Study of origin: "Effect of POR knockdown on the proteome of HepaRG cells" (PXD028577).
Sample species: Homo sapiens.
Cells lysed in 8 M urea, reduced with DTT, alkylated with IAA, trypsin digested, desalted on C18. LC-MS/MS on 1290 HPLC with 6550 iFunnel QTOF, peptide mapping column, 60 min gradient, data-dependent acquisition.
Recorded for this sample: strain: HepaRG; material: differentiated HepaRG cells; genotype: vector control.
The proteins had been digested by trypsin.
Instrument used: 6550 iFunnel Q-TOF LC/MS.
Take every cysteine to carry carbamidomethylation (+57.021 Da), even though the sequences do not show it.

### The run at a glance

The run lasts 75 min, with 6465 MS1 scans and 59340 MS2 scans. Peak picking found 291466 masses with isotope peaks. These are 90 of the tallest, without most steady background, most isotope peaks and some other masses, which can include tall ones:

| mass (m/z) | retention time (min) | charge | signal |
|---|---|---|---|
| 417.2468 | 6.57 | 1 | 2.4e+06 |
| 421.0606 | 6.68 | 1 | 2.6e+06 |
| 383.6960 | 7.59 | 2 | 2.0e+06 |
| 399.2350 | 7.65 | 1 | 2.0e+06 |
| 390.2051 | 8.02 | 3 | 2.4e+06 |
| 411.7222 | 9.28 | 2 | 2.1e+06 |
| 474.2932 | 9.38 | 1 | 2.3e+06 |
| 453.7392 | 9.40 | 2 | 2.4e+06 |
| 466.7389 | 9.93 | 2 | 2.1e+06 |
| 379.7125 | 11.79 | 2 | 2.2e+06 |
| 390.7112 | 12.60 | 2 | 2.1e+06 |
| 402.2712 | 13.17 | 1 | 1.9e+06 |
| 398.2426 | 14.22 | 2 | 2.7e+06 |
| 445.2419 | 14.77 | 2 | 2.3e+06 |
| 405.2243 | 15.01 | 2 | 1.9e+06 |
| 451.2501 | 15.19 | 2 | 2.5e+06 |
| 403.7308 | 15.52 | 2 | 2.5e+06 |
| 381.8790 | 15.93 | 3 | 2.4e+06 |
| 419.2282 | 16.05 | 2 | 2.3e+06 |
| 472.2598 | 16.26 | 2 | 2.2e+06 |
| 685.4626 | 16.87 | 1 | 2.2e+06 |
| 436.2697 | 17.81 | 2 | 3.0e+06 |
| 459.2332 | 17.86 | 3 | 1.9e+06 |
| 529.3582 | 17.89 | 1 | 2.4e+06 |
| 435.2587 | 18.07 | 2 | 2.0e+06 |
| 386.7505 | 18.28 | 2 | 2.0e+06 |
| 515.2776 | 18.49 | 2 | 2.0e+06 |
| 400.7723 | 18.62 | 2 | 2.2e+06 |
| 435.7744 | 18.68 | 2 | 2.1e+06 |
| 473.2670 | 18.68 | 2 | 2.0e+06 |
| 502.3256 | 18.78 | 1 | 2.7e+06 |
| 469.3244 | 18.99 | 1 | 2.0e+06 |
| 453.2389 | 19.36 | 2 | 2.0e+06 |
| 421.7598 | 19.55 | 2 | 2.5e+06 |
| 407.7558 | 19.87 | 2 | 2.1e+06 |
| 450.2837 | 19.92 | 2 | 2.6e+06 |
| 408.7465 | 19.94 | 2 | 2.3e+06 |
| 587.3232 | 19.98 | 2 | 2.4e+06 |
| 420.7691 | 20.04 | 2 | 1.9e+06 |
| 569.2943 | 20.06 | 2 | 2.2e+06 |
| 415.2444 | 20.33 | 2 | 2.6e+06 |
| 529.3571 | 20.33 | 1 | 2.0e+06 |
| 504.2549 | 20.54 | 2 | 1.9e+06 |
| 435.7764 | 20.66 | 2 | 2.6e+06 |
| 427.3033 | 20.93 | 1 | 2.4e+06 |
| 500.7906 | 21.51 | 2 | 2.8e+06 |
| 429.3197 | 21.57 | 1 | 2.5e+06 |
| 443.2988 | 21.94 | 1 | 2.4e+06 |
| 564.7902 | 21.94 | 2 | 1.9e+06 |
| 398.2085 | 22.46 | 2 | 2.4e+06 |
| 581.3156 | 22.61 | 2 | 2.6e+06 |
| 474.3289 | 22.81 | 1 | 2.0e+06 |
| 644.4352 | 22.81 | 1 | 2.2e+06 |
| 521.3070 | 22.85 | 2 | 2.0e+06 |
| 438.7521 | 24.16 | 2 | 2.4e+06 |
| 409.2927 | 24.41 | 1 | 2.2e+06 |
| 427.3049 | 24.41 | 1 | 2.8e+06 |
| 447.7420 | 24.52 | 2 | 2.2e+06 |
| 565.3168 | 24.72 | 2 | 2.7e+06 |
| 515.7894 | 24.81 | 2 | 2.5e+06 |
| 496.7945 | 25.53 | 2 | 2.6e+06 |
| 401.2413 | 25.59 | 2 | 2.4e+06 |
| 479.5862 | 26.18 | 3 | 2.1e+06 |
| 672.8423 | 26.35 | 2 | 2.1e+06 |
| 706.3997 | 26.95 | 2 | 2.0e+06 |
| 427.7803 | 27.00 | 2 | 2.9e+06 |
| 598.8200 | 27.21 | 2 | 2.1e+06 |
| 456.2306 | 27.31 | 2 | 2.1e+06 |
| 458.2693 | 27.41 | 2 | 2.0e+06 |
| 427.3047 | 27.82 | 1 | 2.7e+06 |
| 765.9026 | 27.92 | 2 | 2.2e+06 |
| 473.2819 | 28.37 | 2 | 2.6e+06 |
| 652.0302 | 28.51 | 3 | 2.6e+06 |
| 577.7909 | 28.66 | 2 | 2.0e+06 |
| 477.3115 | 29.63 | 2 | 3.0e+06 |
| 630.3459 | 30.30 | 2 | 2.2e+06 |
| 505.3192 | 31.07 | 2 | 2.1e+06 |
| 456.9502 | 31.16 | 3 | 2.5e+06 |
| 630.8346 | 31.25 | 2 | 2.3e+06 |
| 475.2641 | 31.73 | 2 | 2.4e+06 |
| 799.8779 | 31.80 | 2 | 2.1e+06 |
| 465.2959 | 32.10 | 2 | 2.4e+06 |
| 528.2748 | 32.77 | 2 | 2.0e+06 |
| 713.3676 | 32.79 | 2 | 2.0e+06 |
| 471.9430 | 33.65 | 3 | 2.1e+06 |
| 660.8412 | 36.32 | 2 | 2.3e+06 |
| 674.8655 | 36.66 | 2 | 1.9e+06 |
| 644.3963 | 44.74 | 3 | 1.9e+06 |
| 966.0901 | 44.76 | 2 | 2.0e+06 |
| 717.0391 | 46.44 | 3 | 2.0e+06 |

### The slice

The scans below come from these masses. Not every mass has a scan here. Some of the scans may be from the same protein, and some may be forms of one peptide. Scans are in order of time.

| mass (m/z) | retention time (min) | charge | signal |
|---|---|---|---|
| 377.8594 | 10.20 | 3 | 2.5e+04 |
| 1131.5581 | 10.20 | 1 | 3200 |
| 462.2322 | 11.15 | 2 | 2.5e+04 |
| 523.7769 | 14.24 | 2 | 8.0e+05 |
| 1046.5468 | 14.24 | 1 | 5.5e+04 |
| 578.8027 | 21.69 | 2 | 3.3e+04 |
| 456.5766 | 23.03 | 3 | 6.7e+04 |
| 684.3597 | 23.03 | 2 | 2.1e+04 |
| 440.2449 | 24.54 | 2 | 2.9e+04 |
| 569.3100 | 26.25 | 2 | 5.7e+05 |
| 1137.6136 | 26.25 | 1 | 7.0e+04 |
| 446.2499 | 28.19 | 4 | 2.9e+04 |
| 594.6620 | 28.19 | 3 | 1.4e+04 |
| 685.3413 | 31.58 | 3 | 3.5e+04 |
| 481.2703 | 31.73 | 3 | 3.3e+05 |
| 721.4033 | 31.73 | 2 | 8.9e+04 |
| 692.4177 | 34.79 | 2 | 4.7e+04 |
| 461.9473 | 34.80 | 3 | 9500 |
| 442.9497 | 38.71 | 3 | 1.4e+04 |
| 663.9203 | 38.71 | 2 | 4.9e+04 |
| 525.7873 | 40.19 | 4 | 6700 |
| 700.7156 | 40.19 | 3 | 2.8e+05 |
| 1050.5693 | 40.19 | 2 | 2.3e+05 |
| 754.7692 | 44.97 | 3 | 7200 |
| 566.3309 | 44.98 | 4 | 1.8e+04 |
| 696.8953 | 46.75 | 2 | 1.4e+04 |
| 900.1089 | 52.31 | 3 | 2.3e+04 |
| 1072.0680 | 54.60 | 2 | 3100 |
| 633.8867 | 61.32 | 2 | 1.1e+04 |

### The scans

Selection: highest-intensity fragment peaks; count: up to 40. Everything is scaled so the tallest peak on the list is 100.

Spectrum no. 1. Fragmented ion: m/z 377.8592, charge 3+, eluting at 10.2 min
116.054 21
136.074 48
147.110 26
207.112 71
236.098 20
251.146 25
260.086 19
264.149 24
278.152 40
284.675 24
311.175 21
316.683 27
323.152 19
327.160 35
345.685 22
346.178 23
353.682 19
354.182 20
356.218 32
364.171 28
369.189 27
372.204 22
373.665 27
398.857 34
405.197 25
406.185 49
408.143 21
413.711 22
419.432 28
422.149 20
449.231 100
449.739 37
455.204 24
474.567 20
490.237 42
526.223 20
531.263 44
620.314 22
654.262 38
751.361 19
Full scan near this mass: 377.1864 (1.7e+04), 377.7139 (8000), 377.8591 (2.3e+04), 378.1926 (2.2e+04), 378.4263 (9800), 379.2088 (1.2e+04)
Labelled peaks:
y8++	449.231
a2	207.112
imm Y	136.074
y2	278.152
y1	147.110
y7-NH3++	405.197
y7++	413.711
y9+++	354.182
Suggested sequence: AYASNHPIMK
Est. probability: 90%

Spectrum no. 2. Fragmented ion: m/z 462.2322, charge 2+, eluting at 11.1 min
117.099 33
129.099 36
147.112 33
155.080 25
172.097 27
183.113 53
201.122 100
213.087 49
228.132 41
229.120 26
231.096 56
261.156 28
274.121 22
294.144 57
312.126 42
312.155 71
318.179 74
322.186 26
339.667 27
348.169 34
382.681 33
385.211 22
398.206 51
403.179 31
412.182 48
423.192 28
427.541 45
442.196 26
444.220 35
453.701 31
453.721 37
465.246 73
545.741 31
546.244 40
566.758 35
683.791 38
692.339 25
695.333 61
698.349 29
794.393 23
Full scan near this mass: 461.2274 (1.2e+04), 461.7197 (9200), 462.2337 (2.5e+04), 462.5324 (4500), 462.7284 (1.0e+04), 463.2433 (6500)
Labelled peaks:
a2	201.122
y3	318.179
y4	465.246
b3-H2O	312.155
y6	695.333
precursor-NH3++	453.721
y6++	348.169
y1	147.112
y2	261.156
b2	229.120
y7	794.393
Suggested sequence: EVTEFGNK
Est. probability: 90%

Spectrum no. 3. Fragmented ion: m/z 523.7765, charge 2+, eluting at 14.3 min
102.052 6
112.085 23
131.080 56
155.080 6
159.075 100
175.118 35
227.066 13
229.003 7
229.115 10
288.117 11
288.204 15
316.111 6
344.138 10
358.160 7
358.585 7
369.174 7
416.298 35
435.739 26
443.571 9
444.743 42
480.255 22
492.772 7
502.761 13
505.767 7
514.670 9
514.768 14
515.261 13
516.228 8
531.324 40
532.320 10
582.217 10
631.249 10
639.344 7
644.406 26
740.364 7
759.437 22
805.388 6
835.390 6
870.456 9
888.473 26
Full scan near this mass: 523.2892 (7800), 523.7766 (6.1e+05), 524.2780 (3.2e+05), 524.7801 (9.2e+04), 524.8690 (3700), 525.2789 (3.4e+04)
Labelled peaks:
b2	159.075
a2	131.080
y7++	444.743
y4	531.324
y3	416.298
y1	175.118
y7-H2O++	435.739
y5	644.406
y7	888.473
imm R-NH3	112.085
y8++	480.255
y6	759.437
y2	288.204
precursor-H2O++	514.768
precursor-NH3++	515.261
b3	288.117
internal-DL	229.115
b6	631.249
y7-H2O	870.456
b5	516.228
internal-EDL	358.160
internal-AED	316.111
Suggested sequence: SAEDLDKLR
Est. probability: 99%

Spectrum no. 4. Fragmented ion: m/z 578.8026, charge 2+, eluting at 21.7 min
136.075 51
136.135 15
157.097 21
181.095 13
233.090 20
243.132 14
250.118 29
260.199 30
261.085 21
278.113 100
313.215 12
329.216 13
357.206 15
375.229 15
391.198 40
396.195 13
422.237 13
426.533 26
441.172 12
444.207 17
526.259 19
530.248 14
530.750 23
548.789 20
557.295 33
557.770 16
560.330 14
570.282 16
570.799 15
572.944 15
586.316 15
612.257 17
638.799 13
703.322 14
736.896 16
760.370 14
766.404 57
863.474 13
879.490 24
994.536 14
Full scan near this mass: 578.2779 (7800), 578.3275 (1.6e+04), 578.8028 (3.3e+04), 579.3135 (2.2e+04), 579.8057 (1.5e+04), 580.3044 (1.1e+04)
Labelled peaks:
b2	278.113
y6	766.404
imm Y	136.075
b3	391.198
y2	260.199
a2	250.118
y7	879.490
b2-NH3	261.085
precursor-NH3++	570.282
y3-H2O	357.206
y5-NH3	586.316
y3	375.229
Suggested sequence: YNLYGK(carb)DIK
Est. probability: 75%
Other possibilities: YNLYGKDIK(carb) 15%
Positional isomers that this scan does not fully resolve.

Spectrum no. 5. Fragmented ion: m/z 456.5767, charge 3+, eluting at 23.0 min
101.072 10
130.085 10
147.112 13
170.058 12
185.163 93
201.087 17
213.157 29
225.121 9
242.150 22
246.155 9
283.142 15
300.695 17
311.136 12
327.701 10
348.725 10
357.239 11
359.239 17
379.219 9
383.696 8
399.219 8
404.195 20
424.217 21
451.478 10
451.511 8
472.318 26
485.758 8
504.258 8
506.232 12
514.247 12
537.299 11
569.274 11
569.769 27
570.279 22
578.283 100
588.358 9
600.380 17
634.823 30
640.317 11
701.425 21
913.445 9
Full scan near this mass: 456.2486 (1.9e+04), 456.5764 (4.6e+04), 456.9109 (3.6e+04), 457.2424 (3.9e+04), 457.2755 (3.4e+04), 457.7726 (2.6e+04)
Labelled peaks:
y9++	578.283
a2	185.163
y10++	634.823
b2	213.157
y9-NH3++	569.769
internal-LQ	242.150
y3	404.195
y1	147.112
y8++	514.247
y9-H2O++	569.274
y1-NH3	130.085
y7	913.445
y6++	383.696
Suggested sequence: VLQNFSFKPCK
Est. probability: 99%

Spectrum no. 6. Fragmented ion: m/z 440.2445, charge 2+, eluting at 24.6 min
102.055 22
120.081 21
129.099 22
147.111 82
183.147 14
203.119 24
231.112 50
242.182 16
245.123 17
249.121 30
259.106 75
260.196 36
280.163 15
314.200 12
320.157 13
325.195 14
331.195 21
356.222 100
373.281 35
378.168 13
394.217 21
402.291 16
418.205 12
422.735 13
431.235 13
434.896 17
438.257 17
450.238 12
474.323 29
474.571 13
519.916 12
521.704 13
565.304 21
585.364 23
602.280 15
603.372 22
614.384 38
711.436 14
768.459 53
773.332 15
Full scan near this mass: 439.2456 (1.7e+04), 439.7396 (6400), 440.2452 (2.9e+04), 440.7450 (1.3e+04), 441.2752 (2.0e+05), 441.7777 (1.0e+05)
Labelled peaks:
y1	147.111
b2-H2O	259.106
y2	260.196
y3	373.281
a2	249.121
y4	474.323
y5-H2O	585.364
a1	102.055
y5	603.372
imm F	120.081
b5-H2O	602.280
precursor-H2O++	431.235
a3	378.168
Suggested sequence: EFETLIK
Est. probability: 99%

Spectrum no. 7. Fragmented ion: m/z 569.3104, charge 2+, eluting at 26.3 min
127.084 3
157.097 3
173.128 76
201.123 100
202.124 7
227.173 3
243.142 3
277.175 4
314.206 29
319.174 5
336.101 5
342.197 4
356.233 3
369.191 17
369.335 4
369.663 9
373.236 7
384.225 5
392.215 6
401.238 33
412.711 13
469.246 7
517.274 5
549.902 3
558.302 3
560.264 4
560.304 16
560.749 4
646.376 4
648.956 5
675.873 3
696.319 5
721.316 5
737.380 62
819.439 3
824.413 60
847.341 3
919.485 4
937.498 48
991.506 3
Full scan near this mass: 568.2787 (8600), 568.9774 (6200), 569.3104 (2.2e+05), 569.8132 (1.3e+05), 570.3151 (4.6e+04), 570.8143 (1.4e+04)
Labelled peaks:
b2	201.123
a2	173.128
y7	737.380
y8	824.413
y9	937.498
b4	401.238
b3	314.206
y7++	369.191
precursor-H2O++	560.304
y8++	412.711
b2 13C	202.124
y4	392.215
y9-H2O	919.485
internal-LL	227.173
b10	991.506
Suggested sequence: SLLSPTFTSGK
Est. probability: 99%

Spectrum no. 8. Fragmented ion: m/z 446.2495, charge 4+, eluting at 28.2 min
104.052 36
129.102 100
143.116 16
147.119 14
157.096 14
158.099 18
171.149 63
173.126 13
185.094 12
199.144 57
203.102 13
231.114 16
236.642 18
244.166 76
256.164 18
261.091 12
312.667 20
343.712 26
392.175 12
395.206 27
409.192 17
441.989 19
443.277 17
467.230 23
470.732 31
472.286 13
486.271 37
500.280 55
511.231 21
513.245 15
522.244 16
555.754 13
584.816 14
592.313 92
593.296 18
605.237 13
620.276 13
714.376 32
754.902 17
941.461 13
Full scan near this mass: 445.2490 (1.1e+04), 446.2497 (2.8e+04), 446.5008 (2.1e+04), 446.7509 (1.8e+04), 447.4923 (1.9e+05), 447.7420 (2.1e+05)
Labelled peaks:
a2	129.102
y10++	592.313
y2	244.166
internal-VV-CO	171.149
internal-VV	199.144
y8++	500.280
b5	486.271
imm M	104.052
y12++	714.376
y10+++	395.206
precursor-NH3++++	441.989
b3	256.164
y13-H2O++	754.902
internal-HRD	409.192
internal-VM	231.114
b2	157.096
Suggested sequence: GVVVMIPSYALHRDPK
Est. probability: 90%

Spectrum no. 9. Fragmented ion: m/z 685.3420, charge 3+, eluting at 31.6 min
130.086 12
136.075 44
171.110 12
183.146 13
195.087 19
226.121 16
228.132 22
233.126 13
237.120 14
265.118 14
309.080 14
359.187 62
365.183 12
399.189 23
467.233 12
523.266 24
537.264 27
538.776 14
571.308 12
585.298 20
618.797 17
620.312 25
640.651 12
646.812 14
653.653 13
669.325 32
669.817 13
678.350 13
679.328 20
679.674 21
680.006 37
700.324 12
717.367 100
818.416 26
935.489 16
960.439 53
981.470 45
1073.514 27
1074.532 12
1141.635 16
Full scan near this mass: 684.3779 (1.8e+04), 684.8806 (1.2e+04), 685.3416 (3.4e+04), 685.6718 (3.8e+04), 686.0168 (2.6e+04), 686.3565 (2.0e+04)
Labelled peaks:
y7	717.367
y7++	359.187
b8	960.439
y9	981.470
imm Y	136.075
b11++	669.325
b9	1073.514
b9++	537.264
y8	818.416
y6	620.312
b7++	399.189
internal-NI	228.132
b5	585.298
precursor-H2O+++	679.328
b10++	618.797
b2-NH3	226.121
y10-H2O++	538.776
internal-YT	265.118
b6	700.324
Suggested sequence: NKDNIDPYIYTPFGSGPR
Est. probability: 90%

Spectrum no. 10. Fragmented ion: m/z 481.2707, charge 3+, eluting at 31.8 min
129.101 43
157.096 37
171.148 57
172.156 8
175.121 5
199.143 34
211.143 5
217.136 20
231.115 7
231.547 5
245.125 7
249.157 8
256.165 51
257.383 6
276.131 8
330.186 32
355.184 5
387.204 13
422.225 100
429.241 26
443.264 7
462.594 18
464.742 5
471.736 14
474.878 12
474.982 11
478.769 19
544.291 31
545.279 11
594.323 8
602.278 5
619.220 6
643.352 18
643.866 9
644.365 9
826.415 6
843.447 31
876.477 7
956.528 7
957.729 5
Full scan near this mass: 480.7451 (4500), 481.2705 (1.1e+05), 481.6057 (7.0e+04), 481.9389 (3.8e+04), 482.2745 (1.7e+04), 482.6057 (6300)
Compared with scan 8, this peptide measures about 340.18 Da lighter. Shared peaks include scan 8's b2 and b3. Shifted by that mass, divided by the ion's charge: that scan's y8++ to 330.186 (y5++ here), y10++ to 422.225 (y7++ here), y12++ to 544.291 (y9++ here).
Labelled peaks:
y7++	422.225
internal-VV-CO	171.148
b3	256.165
a2	129.101
b2	157.096
internal-VV	199.143
y5++	330.186
y9++	544.291
y7	843.447
y11+++	429.241
y8++	478.769
y11++	643.352
y8	956.528
internal-VM	231.115
y7-NH3	826.415
internal-IP	211.143
y1	175.121
Suggested sequence: GVVVMIPSYALHR
Est. probability: 99%

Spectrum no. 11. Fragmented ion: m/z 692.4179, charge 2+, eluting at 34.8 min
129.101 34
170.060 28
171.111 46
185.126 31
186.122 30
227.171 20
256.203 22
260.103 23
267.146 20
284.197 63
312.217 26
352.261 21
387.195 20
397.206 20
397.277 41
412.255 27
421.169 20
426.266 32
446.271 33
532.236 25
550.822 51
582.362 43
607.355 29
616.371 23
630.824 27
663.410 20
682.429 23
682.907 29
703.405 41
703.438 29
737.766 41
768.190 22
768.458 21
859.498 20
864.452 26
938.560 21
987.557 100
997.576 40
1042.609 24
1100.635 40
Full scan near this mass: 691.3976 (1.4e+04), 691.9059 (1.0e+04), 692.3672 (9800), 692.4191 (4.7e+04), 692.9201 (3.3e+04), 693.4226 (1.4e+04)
Labelled peaks:
y11	987.557
b3	284.197
y12++	550.822
b2	171.111
b7	582.362
b4	397.277
y7	703.405
y12	1100.635
y4	446.271
internal-AI	185.126
y6	616.371
a3	256.203
b9	768.458
b11	938.560
y9	859.498
b8-H2O	663.410
Suggested sequence: VAIIGAGVSGLASIR
Est. probability: 99%

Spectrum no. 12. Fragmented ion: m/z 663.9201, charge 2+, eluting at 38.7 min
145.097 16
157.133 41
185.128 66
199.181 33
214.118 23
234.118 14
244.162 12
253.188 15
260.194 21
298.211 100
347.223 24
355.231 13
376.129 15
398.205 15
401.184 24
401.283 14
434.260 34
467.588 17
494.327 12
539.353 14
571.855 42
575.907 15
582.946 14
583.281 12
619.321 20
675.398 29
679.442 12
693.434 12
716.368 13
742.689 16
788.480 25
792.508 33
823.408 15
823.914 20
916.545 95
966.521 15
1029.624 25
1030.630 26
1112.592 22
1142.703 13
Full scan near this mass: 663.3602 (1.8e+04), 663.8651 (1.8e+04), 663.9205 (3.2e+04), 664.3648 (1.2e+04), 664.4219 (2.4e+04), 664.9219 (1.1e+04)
Labelled peaks:
b3	298.211
y8	916.545
b2	185.128
y10++	571.855
a2	157.133
y4	434.260
y6	675.398
y9 13C	1030.630
y9	1029.624
y7	788.480
y3	347.223
y2	260.194
b5	539.353
y10	1142.703
internal-LIQ	355.231
Suggested sequence: LALIQLQISSIK
Est. probability: 99%

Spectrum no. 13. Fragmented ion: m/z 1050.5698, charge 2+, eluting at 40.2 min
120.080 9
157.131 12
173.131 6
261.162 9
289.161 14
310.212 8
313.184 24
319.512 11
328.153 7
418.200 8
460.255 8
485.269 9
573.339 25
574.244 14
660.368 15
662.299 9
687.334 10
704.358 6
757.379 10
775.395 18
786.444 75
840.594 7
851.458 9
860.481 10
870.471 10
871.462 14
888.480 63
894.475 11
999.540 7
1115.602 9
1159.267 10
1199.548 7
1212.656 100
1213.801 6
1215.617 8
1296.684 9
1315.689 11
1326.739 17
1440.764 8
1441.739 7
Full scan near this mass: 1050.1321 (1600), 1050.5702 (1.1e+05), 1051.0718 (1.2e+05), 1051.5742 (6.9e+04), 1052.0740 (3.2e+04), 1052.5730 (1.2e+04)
Labelled peaks:
y11	1212.656
y7	786.444
b8	888.480
b5	573.339
b3	313.184
b7	775.395
b6	660.368
y2	289.161
b8-NH3	871.462
a2	157.131
y16++	894.475
a8	860.481
b7-H2O	757.379
b8-H2O	870.471
y9-NH3++	485.269
b12-H2O	1296.684
imm F	120.080
y10	1115.602
y13	1440.764
internal-VPL	310.212
b4	460.255
b11	1215.617
Suggested sequence: IAQFLSDIPETVPLSTVNR
Est. probability: 99%

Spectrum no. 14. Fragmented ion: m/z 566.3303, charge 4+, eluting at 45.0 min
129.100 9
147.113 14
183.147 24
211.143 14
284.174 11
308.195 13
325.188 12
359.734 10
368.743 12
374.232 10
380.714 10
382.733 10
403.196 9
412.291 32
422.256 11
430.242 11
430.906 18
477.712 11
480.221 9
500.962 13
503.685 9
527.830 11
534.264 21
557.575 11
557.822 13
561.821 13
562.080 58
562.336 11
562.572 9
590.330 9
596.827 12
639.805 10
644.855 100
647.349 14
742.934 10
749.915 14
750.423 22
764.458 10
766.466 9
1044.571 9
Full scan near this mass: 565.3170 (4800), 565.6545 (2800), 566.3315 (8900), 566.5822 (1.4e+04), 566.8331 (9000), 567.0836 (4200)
Labelled peaks:
y11++	644.855
precursor-NH3++++	562.080
b4	412.291
internal-IP-CO	183.147
y13++ 13C	750.423
y4	534.264
internal-IP	211.143
y1	147.113
y5	647.349
y13++	749.915
internal-PLP	308.195
precursor-H2O++++	561.821
internal-GIPG	325.188
y2	284.174
b9-H2O++	422.256
y11+++	430.242
precursor-NH3++++ 13C	562.336
y6++	380.714
b8	764.458
b8++	382.733
b15-H2O++	742.934
y1-H2O	129.100
y9	1044.571
Suggested sequence: KLGIPGPTPLPFLGNILSYHK
Est. probability: 90%

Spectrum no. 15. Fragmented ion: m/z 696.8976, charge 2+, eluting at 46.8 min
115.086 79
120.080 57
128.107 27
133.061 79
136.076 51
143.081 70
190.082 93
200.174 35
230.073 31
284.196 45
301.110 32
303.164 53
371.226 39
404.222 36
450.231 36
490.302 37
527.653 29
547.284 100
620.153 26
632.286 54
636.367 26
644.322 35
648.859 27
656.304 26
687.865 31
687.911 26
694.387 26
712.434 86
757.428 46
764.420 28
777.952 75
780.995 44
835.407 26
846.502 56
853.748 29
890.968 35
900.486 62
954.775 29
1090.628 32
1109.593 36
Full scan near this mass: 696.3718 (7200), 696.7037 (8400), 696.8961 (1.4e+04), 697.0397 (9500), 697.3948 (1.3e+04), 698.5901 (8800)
Labelled peaks:
y5	547.284
y2	190.082
y1	133.061
imm F	120.080
b9	846.502
y3	303.164
y7	757.428
b3	284.196
y11	1109.593
y4	450.231
b11	1090.628
b7	636.367
Suggested sequence: LGIPGPTPLPFLGN
Est. probability: 99%

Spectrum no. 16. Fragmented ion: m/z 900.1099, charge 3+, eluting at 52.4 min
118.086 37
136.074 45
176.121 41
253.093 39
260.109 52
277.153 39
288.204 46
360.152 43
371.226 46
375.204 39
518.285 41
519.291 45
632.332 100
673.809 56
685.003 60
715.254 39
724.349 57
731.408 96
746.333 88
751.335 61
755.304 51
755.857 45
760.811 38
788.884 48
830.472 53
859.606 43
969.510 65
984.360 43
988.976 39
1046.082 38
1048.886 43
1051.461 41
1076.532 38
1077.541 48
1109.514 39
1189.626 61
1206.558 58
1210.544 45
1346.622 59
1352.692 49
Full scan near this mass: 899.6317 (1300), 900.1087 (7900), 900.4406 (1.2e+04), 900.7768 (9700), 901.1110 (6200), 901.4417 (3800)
Labelled peaks:
y5	632.332
y6	731.408
b7	746.333
y10	1189.626
b12	1346.622
y7	830.472
y11	1352.692
y9 13C	1077.541
y2	288.204
imm Y	136.074
y4	518.285
y9	1076.532
Suggested sequence: APPTYDTVLQMEYLDMVVNETLR
Est. probability: 90%

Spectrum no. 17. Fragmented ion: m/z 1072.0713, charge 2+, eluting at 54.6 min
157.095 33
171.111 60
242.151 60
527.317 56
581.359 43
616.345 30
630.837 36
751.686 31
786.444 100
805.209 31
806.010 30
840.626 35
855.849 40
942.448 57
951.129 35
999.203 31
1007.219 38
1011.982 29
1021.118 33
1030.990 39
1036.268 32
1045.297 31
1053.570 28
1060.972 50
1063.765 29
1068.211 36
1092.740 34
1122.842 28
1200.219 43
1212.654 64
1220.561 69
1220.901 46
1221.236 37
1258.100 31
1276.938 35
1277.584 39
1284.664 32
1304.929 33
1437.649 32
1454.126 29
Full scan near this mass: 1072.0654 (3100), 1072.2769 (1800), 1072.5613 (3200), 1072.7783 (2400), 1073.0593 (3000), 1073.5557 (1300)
Labelled peaks:
y7	786.444
y11	1212.654
b1	157.095
b5	616.345
Suggested sequence: (carb)-IAQFLSDIPETVPLSTVNR
Est. probability: 35%

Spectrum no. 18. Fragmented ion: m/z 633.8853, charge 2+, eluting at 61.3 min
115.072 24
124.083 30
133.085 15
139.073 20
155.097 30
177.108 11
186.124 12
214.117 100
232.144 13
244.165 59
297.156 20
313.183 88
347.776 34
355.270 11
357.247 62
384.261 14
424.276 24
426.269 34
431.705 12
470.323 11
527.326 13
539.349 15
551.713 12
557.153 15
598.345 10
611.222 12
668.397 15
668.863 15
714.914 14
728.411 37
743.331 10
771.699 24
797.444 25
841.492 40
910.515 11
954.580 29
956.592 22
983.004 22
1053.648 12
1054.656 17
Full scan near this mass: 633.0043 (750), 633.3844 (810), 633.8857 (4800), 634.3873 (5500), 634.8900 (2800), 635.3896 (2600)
Labelled peaks:
b2	214.117
b3	313.183
y3	357.247
y2	244.165
y7	841.492
y6	728.411
b4	426.269
y8	954.580
b7	797.444
b5	539.349
b6	668.397
y9++	527.326
a2	186.124
y9	1053.648
y4	470.323
b8	910.515
Suggested sequence: (carb)-GIVLLEELLPK
Est. probability: 85%

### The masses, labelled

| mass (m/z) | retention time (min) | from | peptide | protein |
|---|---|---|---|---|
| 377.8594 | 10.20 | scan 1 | AYASNHPIMK | CPD |
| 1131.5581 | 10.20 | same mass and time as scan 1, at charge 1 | AYASNHPIMK | CPD |
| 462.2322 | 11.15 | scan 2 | EVTEFGNK | PTGES2 |
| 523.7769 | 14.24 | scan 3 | SAEDLDKLR | GSTA1 (or a close relative) |
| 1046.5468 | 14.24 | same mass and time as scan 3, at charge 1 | SAEDLDKLR | GSTA1 (or a close relative) |
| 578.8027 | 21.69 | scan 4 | YNLYGK(carb)DIK (site uncertain) | GSTA1 (or a close relative) |
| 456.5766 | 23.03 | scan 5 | VLQNFSFKPCK | CYP3A4 (or a close relative) |
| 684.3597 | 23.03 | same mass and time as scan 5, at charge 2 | VLQNFSFKPCK | CYP3A4 (or a close relative) |
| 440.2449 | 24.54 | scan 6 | EFETLIK | CPD |
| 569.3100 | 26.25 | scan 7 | SLLSPTFTSGK | CYP3A4 (or a close relative) |
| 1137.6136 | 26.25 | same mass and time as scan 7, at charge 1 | SLLSPTFTSGK | CYP3A4 (or a close relative) |
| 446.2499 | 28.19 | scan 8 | GVVVMIPSYALHRDPK | CYP3A4 |
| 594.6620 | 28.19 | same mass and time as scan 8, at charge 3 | GVVVMIPSYALHRDPK | CYP3A4 |
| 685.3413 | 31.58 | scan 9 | NKDNIDPYIYTPFGSGPR | CYP3A4 (or a close relative) |
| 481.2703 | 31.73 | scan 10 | GVVVMIPSYALHR | CYP3A4 |
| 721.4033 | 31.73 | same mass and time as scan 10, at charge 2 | GVVVMIPSYALHR | CYP3A4 |
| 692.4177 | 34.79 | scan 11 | VAIIGAGVSGLASIR | FMO3 |
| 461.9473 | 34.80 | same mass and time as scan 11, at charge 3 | VAIIGAGVSGLASIR | FMO3 |
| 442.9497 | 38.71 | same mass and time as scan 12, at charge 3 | LALIQLQISSIK | NIT2 |
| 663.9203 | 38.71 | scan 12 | LALIQLQISSIK | NIT2 |
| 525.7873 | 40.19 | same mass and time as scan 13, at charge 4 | IAQFLSDIPETVPLSTVNR | ACAA1 |
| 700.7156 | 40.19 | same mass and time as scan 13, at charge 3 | IAQFLSDIPETVPLSTVNR | ACAA1 |
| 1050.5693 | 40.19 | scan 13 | IAQFLSDIPETVPLSTVNR | ACAA1 |
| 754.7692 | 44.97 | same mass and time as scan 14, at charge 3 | KLGIPGPTPLPFLGNILSYHK | CYP3A4 |
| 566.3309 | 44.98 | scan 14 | KLGIPGPTPLPFLGNILSYHK | CYP3A4 |
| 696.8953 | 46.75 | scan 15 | LGIPGPTPLPFLGN | CYP3A4 (or a close relative) |
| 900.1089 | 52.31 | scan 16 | APPTYDTVLQMEYLDMVVNETLR | CYP3A4 |
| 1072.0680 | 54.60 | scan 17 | (carb)-IAQFLSDIPETVPLSTVNR (only a guess) | ACAA1, if the peptide is right |
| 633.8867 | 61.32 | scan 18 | (carb)-GIVLLEELLPK | FIS1 |

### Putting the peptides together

- Scans 1 and 6: 2 peptides of Carboxypeptidase D (CPD, O75976). These scans cover residues 294-303 and 901-907 of its 1380 residues.
- Scans 3 and 4: 2 peptides of Glutathione S-transferase A1 (GSTA1, P08263). These scans cover residues 37-45 and 79-87 of its 222 residues. Each could also come from a close relative.
- Scans 5, 7, 8, 9, 10, 14, 15 and 16: 8 peptides of Cytochrome P450 3A4 (CYP3A4, P08684). These scans cover residues 35-55, 131-141, 343-365, 391-406, 423-440 and 459-469 of its 503 residues. 4 of the peptides could also come from a close relative.